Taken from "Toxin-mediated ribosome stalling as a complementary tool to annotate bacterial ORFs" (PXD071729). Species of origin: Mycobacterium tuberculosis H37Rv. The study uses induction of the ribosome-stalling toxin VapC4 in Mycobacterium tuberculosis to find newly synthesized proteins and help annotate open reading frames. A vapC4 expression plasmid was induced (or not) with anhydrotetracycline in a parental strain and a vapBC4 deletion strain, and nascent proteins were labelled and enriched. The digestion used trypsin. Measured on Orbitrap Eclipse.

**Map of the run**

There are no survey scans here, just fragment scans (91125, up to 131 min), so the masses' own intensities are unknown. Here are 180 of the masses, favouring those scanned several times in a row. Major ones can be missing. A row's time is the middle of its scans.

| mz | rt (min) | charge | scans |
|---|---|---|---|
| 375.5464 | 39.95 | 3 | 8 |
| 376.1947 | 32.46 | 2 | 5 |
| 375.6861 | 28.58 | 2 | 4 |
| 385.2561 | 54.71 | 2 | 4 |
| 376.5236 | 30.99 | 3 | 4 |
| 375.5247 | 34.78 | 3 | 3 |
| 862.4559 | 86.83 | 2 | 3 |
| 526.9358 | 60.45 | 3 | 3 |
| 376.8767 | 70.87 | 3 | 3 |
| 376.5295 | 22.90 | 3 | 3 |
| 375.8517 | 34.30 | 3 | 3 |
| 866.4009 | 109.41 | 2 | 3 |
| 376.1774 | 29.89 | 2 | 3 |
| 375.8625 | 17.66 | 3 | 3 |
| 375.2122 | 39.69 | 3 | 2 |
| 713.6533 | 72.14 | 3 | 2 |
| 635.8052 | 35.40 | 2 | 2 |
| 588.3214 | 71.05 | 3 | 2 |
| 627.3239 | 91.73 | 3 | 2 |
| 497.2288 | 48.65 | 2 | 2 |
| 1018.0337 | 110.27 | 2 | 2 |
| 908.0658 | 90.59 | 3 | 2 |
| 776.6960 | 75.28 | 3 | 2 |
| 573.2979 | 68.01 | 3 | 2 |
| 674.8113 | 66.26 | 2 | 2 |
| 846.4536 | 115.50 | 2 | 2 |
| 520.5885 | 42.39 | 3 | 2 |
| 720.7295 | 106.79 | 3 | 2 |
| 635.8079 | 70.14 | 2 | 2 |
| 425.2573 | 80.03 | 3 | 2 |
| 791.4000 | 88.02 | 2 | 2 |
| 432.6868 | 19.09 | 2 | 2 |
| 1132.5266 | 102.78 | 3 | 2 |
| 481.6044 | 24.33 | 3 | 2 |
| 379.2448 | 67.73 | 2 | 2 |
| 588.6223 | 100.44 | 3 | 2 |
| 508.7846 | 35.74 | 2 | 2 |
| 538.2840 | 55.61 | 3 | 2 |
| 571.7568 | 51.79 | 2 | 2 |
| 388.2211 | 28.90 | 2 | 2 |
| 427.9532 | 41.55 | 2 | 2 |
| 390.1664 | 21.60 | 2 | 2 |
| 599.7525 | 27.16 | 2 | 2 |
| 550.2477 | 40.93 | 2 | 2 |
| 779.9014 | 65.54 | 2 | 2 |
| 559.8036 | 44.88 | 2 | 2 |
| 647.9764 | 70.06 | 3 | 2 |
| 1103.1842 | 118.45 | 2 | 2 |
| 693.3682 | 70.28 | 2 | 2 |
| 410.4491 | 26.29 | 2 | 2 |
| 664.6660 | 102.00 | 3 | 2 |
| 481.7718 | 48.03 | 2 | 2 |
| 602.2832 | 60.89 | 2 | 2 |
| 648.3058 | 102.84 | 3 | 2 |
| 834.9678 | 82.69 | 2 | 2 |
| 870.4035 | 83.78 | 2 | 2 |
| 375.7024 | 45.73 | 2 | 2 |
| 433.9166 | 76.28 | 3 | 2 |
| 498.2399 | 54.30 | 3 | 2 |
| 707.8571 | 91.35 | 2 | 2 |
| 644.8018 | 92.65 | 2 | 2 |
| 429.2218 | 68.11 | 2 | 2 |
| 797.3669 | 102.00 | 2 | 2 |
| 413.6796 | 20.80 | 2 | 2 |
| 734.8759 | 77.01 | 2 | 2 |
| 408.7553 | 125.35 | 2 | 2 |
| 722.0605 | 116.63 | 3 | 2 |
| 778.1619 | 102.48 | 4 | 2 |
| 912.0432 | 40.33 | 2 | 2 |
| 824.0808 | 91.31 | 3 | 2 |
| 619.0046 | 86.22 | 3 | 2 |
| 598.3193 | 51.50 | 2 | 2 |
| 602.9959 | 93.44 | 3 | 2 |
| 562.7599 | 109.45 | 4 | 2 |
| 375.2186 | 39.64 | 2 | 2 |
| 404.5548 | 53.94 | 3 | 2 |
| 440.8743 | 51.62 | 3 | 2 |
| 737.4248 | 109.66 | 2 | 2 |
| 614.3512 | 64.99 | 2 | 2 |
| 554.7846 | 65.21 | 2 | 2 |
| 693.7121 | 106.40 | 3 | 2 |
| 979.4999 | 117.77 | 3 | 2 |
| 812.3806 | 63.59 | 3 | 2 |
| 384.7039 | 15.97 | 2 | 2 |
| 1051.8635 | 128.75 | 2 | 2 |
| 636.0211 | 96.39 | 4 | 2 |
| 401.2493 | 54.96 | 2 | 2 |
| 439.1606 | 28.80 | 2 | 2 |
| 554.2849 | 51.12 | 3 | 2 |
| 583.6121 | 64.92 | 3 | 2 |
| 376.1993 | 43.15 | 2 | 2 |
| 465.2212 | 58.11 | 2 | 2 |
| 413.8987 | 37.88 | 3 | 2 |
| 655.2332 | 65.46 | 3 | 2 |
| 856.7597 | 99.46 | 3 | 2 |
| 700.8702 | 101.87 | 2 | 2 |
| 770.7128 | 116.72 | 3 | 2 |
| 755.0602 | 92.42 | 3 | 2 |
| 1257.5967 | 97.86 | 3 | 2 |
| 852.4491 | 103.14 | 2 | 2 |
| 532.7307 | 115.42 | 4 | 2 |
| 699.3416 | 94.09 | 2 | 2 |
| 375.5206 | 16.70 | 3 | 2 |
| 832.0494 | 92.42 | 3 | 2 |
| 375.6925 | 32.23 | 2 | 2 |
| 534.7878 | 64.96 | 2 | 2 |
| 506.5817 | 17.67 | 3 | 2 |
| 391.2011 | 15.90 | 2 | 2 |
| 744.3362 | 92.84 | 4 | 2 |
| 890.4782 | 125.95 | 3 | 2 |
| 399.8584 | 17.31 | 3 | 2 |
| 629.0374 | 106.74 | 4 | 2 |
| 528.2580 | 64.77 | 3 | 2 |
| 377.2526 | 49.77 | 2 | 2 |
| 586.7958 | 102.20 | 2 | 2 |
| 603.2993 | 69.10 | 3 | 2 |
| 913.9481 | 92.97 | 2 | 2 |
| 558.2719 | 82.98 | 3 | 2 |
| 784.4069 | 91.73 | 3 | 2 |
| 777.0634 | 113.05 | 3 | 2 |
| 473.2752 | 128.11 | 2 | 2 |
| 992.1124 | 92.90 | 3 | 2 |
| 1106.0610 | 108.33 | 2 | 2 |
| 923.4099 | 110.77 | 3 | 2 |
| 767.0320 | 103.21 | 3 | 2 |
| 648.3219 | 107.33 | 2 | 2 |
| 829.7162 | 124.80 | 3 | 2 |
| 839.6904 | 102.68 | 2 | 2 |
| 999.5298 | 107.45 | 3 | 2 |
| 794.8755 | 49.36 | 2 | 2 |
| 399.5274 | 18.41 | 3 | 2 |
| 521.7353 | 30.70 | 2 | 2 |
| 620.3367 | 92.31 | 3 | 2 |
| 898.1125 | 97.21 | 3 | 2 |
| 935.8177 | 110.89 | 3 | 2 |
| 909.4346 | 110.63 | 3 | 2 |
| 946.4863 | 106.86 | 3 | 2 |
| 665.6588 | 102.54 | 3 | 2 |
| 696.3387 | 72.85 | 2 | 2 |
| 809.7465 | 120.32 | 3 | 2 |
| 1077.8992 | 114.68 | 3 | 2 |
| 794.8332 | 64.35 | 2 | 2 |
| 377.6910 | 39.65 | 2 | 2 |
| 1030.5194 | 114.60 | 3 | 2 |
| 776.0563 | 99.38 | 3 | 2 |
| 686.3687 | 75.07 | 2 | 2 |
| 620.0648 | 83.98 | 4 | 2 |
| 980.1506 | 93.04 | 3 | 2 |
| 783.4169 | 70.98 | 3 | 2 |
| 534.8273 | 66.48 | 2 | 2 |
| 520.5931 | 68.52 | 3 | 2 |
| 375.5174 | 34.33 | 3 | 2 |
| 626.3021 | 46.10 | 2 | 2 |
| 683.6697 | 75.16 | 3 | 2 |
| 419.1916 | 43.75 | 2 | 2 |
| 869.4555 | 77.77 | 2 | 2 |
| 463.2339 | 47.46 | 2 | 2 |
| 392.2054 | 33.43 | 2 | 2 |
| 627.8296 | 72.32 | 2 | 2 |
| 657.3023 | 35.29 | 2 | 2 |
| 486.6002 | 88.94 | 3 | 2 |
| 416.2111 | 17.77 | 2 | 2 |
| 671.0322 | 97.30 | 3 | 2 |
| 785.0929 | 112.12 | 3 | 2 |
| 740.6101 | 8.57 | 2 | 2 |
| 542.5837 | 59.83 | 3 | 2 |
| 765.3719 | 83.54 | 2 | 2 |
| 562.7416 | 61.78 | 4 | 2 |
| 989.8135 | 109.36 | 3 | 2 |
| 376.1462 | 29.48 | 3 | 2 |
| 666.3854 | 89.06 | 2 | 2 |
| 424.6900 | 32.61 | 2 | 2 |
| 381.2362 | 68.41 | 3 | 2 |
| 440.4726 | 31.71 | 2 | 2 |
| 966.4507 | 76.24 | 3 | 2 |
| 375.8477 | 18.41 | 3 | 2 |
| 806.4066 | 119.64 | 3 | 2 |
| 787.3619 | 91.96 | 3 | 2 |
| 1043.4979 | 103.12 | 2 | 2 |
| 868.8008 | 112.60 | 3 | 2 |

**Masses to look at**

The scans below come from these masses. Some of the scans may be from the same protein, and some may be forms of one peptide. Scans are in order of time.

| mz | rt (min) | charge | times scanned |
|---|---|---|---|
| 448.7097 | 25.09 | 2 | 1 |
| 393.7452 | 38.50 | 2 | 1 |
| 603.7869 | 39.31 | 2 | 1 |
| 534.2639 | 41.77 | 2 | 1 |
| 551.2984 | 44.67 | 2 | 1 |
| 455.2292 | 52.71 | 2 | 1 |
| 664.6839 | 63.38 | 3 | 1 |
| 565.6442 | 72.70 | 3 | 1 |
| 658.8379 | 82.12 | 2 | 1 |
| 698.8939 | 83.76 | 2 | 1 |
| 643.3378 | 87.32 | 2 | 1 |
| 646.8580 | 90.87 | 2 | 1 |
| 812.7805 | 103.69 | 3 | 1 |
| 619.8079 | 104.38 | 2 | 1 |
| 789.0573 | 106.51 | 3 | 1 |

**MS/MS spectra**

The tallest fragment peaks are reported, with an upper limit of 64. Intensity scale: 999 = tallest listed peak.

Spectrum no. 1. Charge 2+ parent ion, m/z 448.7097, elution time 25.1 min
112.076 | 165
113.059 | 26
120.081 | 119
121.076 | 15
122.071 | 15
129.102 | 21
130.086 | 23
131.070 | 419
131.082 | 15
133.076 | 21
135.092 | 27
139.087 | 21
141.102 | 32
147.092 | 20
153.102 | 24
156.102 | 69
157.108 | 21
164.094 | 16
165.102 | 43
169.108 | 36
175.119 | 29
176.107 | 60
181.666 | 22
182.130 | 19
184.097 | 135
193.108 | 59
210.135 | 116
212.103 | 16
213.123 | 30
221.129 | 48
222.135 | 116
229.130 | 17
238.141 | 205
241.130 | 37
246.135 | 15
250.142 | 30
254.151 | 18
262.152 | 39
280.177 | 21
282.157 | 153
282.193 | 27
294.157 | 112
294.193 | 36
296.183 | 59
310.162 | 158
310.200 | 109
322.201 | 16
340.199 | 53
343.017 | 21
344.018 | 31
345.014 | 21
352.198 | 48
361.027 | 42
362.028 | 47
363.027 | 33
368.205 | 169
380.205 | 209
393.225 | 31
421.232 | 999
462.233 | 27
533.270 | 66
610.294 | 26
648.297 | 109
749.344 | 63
Fragment matches: 175.119 (y1+ +R); 262.152 (y2+ +S); 462.233 (y4+ +AE); 533.270 (y5+ +A); 648.297 (y6+ +D); 749.344 (y7+ +T); 157.108 (y1-H2O+); 221.129 (a2+); 120.081 (F immonium)
Best candidate: FTDAAESR
Reliability: 90%
From: Transcription-repair-coupling factor (mfd, P9WMQ5)

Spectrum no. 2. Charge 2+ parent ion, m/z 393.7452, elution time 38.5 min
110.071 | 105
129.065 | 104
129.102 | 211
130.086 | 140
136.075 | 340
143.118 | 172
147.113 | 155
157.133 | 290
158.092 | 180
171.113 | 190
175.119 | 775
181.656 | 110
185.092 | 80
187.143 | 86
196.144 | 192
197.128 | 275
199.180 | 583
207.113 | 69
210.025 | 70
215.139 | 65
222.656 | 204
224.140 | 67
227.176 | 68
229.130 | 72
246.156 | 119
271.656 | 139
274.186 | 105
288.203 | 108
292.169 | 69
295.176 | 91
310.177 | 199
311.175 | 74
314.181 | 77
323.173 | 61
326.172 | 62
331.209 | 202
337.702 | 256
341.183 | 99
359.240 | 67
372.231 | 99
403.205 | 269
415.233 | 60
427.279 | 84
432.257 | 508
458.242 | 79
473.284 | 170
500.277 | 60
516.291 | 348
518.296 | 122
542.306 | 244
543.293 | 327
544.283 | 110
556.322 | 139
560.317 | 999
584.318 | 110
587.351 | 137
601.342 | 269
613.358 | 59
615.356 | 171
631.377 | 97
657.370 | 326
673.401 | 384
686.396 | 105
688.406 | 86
Fragment matches: 175.119 (y1+ +R); 274.186 (y2+ +V); 331.209 (y3+ +G); 432.257 (y4+ +T); 560.317 (y5+ +Q); 673.401 (y6+ +L); 227.176 (b2+ +LL); 158.092 (y1-NH3+); 314.181 (y3-NH3+); 415.233 (y4-NH3+); 542.306 (y5-H2O+); 543.293 (y5-NH3+); 271.656 (y5-H2O++); 199.180 (a2+)
Best candidate: LLQTGVR
Reliability: 99%
From: Transcription-repair-coupling factor (mfd, P9WMQ5)
Likely also present: VAVLGGNR, 2+, precursor 393.23. Ions: 171.113 (b2+); 403.205 (y4+); 516.291 (y5+); 615.356 (y6+); 686.396 (y7+)

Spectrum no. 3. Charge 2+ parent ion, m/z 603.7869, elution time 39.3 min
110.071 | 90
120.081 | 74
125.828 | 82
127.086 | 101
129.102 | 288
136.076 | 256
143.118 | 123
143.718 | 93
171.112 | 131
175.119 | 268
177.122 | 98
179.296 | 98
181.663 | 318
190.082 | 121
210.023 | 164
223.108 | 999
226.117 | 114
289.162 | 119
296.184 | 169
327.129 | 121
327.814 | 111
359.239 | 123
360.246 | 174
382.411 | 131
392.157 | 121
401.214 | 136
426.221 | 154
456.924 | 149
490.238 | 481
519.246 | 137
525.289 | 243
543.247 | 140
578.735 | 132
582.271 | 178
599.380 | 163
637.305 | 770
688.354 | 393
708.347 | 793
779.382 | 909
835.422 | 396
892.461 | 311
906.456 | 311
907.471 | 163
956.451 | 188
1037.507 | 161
Fragment matches: 175.119 (y1+ +R); 289.162 (y2+ +N); 426.221 (y3+ +H); 525.289 (y4+ +V); 688.354 (y5+ +Y); 835.422 (y6+ +F); 906.456 (y7+ +A); 110.071 (H immonium); 120.081 (F immonium); 136.076 (Y immonium)
Best candidate: DGQAFYVHNR
Reliability: 99%
From: Transcription-repair-coupling factor (mfd, P9WMQ5)

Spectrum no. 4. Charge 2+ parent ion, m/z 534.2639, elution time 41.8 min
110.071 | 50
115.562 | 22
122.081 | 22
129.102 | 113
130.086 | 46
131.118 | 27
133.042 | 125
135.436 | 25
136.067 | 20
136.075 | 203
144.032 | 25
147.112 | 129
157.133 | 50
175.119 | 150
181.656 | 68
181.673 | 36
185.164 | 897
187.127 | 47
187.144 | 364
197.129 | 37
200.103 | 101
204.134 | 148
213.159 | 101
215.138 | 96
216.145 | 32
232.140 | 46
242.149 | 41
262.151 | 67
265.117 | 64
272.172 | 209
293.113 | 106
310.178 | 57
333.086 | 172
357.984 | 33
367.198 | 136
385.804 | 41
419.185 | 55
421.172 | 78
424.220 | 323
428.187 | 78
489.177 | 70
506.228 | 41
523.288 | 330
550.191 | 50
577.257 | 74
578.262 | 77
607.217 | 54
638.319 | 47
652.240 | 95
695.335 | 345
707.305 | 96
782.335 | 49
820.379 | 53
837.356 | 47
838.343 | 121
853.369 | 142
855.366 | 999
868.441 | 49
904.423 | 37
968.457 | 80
Fragment matches: 147.112 (y1+ +K); 204.134 (y2+ +G); 367.198 (y3+ +Y); 424.220 (y4+ +G); 523.288 (y5+ +V); 262.151 (y5++); 638.319 (y6+ +D); 695.335 (y7+ +G); 855.366 (y8+ +C(+57.02)); 428.187 (y8++); 968.457 (y9+ +I); 213.159 (b2+ +VI); 129.102 (y1-H2O+); 130.086 (y1-NH3+); 837.356 (y8-H2O+); 838.343 (y8-NH3+); 419.185 (y8-H2O++); 185.164 (a2+); 333.086 (C(+57.02)GD internal); 133.042 (C(cam) immonium); 136.075 (Y immonium)
Best candidate: VIC(+57.02)GDVGYGK
Reliability: 99%
From: Transcription-repair-coupling factor (mfd, P9WMQ5)

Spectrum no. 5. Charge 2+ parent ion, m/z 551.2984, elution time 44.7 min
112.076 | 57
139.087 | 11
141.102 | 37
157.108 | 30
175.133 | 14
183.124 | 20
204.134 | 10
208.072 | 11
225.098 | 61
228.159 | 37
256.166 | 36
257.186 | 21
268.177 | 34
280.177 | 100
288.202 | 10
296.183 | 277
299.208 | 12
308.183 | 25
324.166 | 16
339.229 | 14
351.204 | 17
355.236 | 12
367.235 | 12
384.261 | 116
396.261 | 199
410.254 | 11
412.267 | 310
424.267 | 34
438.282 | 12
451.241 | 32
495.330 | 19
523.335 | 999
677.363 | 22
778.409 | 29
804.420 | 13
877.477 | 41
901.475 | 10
Fragment matches: 804.420 (y8+); 901.475 (y9+ +P); 451.241 (y9++); 157.108 (y1-H2O+)
Best candidate: LSPGVDTVGTR
Reliability: 60%
From: Transcription-repair-coupling factor (mfd, P9WMQ5), if the peptide is right
Likely also present: SHVTPYELR, 2+, precursor 551.29. Ions: 225.098 (b2+); 288.202 (y2+); 324.166 (b3+); 677.363 (y5+); 778.409 (y6+); 877.477 (y7+)

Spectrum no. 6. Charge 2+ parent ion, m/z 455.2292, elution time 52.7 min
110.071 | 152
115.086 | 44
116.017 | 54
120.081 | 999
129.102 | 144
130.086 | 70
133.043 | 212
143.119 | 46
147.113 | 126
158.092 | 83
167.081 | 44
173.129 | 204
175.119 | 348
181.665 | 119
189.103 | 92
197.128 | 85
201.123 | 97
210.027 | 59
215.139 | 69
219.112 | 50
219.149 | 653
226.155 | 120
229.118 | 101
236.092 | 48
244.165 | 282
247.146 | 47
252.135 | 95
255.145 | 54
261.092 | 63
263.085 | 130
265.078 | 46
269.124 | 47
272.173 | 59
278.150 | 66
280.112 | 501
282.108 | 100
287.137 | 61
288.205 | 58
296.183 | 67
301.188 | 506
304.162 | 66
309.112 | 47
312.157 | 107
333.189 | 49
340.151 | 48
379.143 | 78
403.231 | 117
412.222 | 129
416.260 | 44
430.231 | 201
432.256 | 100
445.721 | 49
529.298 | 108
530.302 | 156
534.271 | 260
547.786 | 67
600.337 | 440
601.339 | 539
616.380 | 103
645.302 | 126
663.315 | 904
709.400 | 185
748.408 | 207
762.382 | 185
Fragment matches: 175.119 (y1+ +R); 304.162 (y2+ +E); 403.231 (y3+ +V); 534.271 (y4+ +M); 663.315 (y5+ +E); 762.382 (y6+ +V); 247.146 (b2+ +FV); 158.092 (y1-NH3+); 287.137 (y2-NH3+); 645.302 (y5-H2O+); 219.149 (a2+); 120.081 (F immonium)
Best candidate: FVEMVER
Reliability: 99%
From: Transcription-repair-coupling factor (mfd, P9WMQ5)

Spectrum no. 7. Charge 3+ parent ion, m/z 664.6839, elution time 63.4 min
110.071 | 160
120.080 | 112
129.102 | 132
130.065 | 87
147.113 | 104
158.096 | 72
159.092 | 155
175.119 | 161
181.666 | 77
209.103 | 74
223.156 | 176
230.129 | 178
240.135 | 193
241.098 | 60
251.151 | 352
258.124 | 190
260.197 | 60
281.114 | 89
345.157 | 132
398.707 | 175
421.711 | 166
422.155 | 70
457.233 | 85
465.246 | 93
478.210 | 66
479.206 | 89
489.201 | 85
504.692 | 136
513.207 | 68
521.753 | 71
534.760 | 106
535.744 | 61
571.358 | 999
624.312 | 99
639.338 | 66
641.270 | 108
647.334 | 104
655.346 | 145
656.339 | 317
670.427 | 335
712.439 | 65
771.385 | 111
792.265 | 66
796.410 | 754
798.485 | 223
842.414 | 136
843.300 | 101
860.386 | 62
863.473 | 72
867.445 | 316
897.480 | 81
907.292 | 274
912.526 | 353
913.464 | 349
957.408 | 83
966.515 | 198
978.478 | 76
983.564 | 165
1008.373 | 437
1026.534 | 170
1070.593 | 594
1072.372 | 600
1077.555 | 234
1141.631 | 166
Fragment matches: 175.119 (y1+ +R); 796.410 (y8+); 398.707 (y8++); 867.445 (y9+ +A); 966.515 (y10+ +V); 209.103 (b2+ +AH); 771.385 (b8+); 842.414 (b9+ +A); 421.711 (b9++); 913.464 (b10+ +A); 457.233 (b10++); 1026.534 (b11+ +L); 624.312 (y6-H2O+); 110.071 (H immonium)
Best candidate: AHIATGGYAALVAPGTGTAHR
Reliability: 90%
From: Transcription-repair-coupling factor (mfd, P9WMQ5)

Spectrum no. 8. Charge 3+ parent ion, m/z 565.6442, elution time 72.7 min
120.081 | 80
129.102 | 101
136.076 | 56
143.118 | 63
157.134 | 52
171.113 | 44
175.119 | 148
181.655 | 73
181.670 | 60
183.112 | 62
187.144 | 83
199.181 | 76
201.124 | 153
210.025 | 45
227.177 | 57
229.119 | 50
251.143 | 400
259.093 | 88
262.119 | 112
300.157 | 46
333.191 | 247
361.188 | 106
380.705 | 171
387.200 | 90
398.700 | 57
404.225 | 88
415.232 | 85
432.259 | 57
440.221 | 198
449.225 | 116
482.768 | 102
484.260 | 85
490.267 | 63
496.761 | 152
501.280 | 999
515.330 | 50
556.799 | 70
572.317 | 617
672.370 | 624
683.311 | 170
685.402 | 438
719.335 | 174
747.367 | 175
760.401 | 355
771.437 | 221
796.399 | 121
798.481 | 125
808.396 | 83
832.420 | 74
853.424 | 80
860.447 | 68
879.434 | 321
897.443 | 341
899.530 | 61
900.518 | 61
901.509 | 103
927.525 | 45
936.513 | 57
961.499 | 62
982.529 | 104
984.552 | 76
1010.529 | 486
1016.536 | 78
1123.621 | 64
Fragment matches: 175.119 (y1+ +R); 333.191 (y3+ +SA); 404.225 (y4+ +A); 501.280 (y5+ +P); 251.143 (y5++); 572.317 (y6+ +A); 685.402 (y7+ +I); 798.481 (y8+ +L); 899.530 (y9+ +T); 683.311 (b7+); 796.399 (b8+ +L); 398.700 (b8++); 897.443 (b9+ +T); 449.225 (b9++); 1010.529 (b10+ +L); 1123.621 (b11+ +I); 387.200 (y4-NH3+); 879.434 (b9-H2O+); 440.221 (b9-H2O++); 496.761 (b10-H2O++); 982.529 (a10+); 199.181 (LI-CO internal); 227.177 (LI internal)
Best candidate: AGGRPDELTLIAPASAR
Reliability: 99%
From: Transcription-repair-coupling factor (mfd, P9WMQ5)

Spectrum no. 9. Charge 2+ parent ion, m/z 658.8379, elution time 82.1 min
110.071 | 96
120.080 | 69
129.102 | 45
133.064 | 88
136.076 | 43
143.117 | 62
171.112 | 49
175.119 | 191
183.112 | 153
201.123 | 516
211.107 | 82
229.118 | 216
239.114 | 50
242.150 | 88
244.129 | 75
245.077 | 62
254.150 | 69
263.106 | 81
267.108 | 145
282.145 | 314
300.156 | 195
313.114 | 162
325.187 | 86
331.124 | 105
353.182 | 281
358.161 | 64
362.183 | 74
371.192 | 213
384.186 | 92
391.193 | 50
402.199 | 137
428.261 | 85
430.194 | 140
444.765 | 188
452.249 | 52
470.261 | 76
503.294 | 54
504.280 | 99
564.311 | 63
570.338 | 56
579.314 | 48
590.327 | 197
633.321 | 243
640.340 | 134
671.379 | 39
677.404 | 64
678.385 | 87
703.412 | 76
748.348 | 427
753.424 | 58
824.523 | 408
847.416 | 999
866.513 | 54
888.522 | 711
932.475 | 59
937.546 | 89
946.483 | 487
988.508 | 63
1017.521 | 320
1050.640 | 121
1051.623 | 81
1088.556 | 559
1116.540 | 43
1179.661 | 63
Fragment matches: 175.119 (y1+ +R); 391.193 (y3+ +TD); 504.280 (y4+ +L); 633.321 (y5+ +E); 748.348 (y6+ +D); 847.416 (y7+ +V); 946.483 (y8+ +V); 1017.521 (y9+ +A); 1088.556 (y10+ +A); 229.118 (b2+ +EV); 300.156 (b3+ +A); 371.192 (b4+ +A); 470.261 (b5+ +V); 211.107 (b2-H2O+); 282.145 (b3-H2O+); 353.182 (b4-H2O+); 452.249 (b5-H2O+); 201.123 (a2+); 143.117 (VA-CO internal); 171.112 (VA internal); 242.150 (VAA internal); 245.077 (DE internal); 358.161 (DEL internal)
Best candidate: EVAAVVDELTDR
Reliability: 99%
From: Transcription-repair-coupling factor (mfd, P9WMQ5)
Likely also present: HELALLPDVPGR, 2+, precursor 658.87. Ions: 267.108 (b2+); 428.261 (y4+); 564.311 (b5+); 640.340 (y6+); 753.424 (y7+); 866.513 (y8+); 937.546 (y9+)

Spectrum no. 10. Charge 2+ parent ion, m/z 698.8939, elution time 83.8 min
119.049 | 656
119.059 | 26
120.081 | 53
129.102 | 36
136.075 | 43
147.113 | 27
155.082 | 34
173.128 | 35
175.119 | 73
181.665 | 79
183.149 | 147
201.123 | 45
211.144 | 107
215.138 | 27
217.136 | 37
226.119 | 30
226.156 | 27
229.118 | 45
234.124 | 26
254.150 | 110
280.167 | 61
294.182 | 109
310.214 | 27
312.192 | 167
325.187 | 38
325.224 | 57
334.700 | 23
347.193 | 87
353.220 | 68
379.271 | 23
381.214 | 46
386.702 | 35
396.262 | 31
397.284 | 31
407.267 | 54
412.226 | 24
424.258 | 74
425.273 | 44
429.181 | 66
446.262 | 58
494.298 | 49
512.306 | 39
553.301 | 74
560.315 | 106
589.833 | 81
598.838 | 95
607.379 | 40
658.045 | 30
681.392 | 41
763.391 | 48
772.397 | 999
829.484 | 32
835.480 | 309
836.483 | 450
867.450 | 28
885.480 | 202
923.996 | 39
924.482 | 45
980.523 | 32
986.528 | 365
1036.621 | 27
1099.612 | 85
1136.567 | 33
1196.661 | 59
Fragment matches: 175.119 (y1+ +R); 560.315 (y5+); 772.397 (y7+ +PD); 386.702 (y7++); 885.480 (y8+ +L); 986.528 (y9+ +T); 1099.612 (y10+ +L); 1196.661 (y11+ +P); 598.838 (y11++); 201.123 (b2+ +LS); 512.306 (b5+ +PLT); 589.833 (y11-H2O++); 280.167 (b3-H2O+); 494.298 (b5-H2O+); 607.379 (b6-H2O+); 173.128 (a2+); 294.182 (PLT-H2O internal); 312.192 (PLT internal); 425.273 (PLTL internal)
Best candidate: LSPLTLPDSAQVR
Reliability: 99%
From: Transcription-repair-coupling factor (mfd, P9WMQ5)

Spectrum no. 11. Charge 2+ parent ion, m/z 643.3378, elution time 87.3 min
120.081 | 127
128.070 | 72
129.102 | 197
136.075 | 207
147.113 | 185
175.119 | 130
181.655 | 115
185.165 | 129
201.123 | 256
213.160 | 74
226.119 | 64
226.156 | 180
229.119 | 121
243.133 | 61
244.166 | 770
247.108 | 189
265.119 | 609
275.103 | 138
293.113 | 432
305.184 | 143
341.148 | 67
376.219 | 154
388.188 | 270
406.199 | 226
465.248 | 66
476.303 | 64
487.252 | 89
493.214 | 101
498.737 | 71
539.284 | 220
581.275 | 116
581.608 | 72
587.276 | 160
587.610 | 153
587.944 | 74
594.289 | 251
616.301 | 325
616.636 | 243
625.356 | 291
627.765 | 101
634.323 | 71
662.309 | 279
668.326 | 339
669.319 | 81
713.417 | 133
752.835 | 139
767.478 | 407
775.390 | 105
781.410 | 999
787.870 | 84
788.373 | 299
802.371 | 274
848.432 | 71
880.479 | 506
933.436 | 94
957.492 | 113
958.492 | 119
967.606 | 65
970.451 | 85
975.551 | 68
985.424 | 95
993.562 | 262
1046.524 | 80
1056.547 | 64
Fragment matches: 147.113 (y1+ +K); 305.184 (y3+ +SA); 376.219 (y4+ +A); 539.284 (y5+ +Y); 668.326 (y6+ +E); 781.410 (y7+ +L); 880.479 (y8+ +V); 993.562 (y9+ +L); 293.113 (b2+ +EY); 406.199 (b3+ +L); 129.102 (y1-H2O+); 201.123 (y2-NH3+); 975.551 (y9-H2O+); 275.103 (b2-H2O+); 388.188 (b3-H2O+); 487.252 (b4-H2O+); 265.119 (a2+); 185.165 (LV-CO internal); 213.160 (LV internal); 243.133 (LE internal); 136.075 (Y immonium)
Best candidate: EYLVLEYASAK
Reliability: 99%
From: Transcription-repair-coupling factor (mfd, P9WMQ5)

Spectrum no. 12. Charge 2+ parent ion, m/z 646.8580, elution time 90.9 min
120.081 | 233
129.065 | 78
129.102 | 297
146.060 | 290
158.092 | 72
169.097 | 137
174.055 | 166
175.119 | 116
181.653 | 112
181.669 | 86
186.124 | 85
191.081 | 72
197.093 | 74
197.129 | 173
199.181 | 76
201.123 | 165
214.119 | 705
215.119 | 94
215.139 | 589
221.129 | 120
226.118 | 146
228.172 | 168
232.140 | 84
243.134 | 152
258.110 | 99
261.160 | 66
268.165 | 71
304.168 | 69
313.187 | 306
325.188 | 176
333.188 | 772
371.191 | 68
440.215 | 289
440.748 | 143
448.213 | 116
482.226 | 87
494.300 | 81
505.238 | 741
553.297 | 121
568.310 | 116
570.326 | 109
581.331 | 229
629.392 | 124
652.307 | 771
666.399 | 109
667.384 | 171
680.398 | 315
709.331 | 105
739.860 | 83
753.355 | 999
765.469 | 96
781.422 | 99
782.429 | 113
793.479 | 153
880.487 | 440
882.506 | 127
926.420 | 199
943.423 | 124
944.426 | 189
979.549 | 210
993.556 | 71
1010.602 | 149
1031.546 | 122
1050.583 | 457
Fragment matches: 494.300 (y4+); 581.331 (y5+ +S); 680.398 (y6+ +V); 793.479 (y7+ +L); 979.549 (y9+ +GE); 1050.583 (y10+ +A); 243.134 (b2+ +EI); 371.191 (b4+ +AG); 129.102 (y1-H2O+); 201.123 (y2-NH3+); 482.226 (b5-H2O+); 215.139 (a2+)
Best candidate: EIAGELVSLYAK
Reliability: 99%
From: Transcription-repair-coupling factor (mfd, P9WMQ5)

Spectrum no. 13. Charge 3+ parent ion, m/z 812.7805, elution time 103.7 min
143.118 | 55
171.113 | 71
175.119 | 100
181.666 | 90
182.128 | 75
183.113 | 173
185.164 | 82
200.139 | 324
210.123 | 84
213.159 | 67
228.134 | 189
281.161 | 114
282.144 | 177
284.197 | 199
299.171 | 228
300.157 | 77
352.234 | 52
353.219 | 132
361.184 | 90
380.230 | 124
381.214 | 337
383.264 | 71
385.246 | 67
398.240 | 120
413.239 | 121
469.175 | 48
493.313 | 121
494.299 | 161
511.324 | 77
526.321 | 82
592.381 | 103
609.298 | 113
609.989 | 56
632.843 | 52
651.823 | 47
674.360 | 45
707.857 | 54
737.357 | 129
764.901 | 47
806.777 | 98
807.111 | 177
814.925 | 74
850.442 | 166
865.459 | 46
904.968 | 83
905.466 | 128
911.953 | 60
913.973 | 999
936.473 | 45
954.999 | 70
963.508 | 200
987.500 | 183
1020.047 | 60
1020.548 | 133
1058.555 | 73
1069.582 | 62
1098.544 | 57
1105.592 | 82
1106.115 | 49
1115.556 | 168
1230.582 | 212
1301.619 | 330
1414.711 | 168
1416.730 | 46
Fragment matches: 175.119 (y1+ +R); 361.184 (y3+ +GE); 609.298 (y5+ +TF); 737.357 (y6+ +Q); 850.442 (y7+ +L); 987.500 (y8+ +H); 1115.556 (y9+ +Q); 1230.582 (y10+ +D); 1301.619 (y11+ +A); 1414.711 (y12+ +L); 707.857 (y12++); 814.925 (y14++ +TL); 913.973 (y16++ +PT); 963.508 (y17++ +V); 1020.047 (y18++ +L); 1069.582 (y19++ +V); 228.134 (b2+ +QV); 299.171 (b3+ +A); 398.240 (b4+ +V); 511.324 (b5+ +L); 904.968 (y16-H2O++); 905.466 (y16-NH3++); 954.999 (y17-NH3++); 210.123 (b2-H2O+); 281.161 (b3-H2O+); 282.144 (b3-NH3+); 380.230 (b4-H2O+); 381.214 (b4-NH3+); 493.313 (b5-H2O+); 494.299 (b5-NH3+); 592.381 (b6-H2O+); 200.139 (a2+); 806.777 (prec-H2O+++); 807.111 (prec-NH3+++); 143.118 (VA-CO internal); 171.113 (VA internal); 185.164 (VL-CO internal); 213.159 (VL internal); 284.197 (AVL internal); 300.157 (PTT internal); 383.264 (VAVL internal); 413.239 (PTTL internal); 526.321 (PTTLL internal); 1020.548 (y18++ isotope)
Best candidate: QVAVLVPTTLLADQHLQTFGER
Reliability: 99%
From: Transcription-repair-coupling factor (mfd, P9WMQ5)

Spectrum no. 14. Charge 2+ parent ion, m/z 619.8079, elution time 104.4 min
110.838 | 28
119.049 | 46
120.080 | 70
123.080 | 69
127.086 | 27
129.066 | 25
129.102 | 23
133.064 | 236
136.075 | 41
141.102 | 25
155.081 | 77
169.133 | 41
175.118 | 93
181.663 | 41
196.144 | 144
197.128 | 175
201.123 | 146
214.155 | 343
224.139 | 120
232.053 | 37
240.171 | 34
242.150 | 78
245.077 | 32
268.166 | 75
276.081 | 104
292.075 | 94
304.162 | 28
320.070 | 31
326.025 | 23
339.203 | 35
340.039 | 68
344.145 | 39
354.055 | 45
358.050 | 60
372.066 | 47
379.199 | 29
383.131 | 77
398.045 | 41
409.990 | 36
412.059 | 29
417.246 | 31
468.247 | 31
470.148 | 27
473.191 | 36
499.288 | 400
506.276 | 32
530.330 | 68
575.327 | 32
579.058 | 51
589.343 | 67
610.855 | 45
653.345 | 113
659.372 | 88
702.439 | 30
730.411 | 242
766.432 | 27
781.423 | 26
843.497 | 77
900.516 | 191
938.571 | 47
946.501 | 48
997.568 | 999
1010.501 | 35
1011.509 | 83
Fragment matches: 175.118 (y1+ +R); 506.276 (y4+ +AM(+15.99)L); 653.345 (y5+ +F); 766.432 (y6+ +I); 1010.501 (y8+ +DE); 344.145 (b3+ +DID); 473.191 (b4+ +E); 589.343 (y5-CH4SO+); 946.501 (y8-CH4SO+); 201.123 (a2+); 120.080 (F immonium)
Best candidate: DIDEIFAM(+15.99)LR
Reliability: 90%
From: Transcription-repair-coupling factor (mfd, P9WMQ5)

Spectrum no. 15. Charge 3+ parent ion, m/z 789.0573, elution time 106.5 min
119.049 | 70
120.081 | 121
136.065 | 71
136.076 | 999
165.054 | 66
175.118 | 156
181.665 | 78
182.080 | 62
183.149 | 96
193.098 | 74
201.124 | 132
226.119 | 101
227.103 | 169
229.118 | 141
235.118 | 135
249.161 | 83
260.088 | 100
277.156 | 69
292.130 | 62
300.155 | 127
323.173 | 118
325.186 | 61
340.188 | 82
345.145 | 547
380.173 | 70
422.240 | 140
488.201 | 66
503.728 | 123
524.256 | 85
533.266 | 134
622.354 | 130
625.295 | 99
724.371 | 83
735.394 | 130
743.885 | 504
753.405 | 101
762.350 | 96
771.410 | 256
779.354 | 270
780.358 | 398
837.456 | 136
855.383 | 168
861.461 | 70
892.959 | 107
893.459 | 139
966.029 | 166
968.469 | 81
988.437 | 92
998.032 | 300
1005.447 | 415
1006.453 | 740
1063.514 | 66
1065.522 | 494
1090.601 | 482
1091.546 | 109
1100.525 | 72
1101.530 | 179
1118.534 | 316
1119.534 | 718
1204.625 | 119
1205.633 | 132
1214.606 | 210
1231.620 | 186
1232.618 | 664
Fragment matches: 175.118 (y1+ +R); 625.295 (y5+); 855.383 (y7+ +TE); 968.469 (y8+ +L); 1065.522 (y9+ +P); 533.266 (y9++); 743.885 (y13++); 292.130 (b3+ +GYA); 193.098 (a2+); 323.173 (PPQ internal); 325.186 (PQV internal); 422.240 (PPQV internal); 120.081 (F immonium); 136.076 (Y immonium)
Best candidate: GYAYFLYPPQVPLTETAYDR at M+1
Reliability: 90%
From: Transcription-repair-coupling factor (mfd, P9WMQ5)

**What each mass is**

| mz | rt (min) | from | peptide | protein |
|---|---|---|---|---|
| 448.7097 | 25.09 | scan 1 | FTDAAESR | mfd |
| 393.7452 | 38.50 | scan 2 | LLQTGVR | mfd |
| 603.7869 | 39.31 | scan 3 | DGQAFYVHNR | mfd |
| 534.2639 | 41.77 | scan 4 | VIC(+57.02)GDVGYGK | mfd |
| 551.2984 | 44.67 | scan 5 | LSPGVDTVGTR (uncertain) | mfd, if the peptide is right |
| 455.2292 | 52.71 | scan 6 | FVEMVER | mfd |
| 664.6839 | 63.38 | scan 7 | AHIATGGYAALVAPGTGTAHR | mfd |
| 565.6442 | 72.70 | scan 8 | AGGRPDELTLIAPASAR | mfd |
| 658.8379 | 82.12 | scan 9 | EVAAVVDELTDR | mfd |
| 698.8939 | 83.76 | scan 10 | LSPLTLPDSAQVR | mfd |
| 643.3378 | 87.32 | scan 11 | EYLVLEYASAK | mfd |
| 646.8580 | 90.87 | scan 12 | EIAGELVSLYAK | mfd |
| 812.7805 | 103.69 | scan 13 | QVAVLVPTTLLADQHLQTFGER | mfd |
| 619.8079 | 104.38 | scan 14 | DIDEIFAM(+15.99)LR | mfd |
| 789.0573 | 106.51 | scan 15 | GYAYFLYPPQVPLTETAYDR at M+1 | mfd |

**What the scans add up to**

- Scans 1, 2, 3, 4, 6, 7, 8, 9, 10, 11, 12, 13, 14 and 15: 14 peptides of Transcription-repair-coupling factor (mfd, P9WMQ5). These scans cover residues 33-49, 410-440, 534-540, 548-558, 611-622, 673-682, 699-720, 734-741, 761-767, 857-866, 958-977, 1092-1103 and 1142-1154 of its 1234 residues. Scan 5 may belong here too.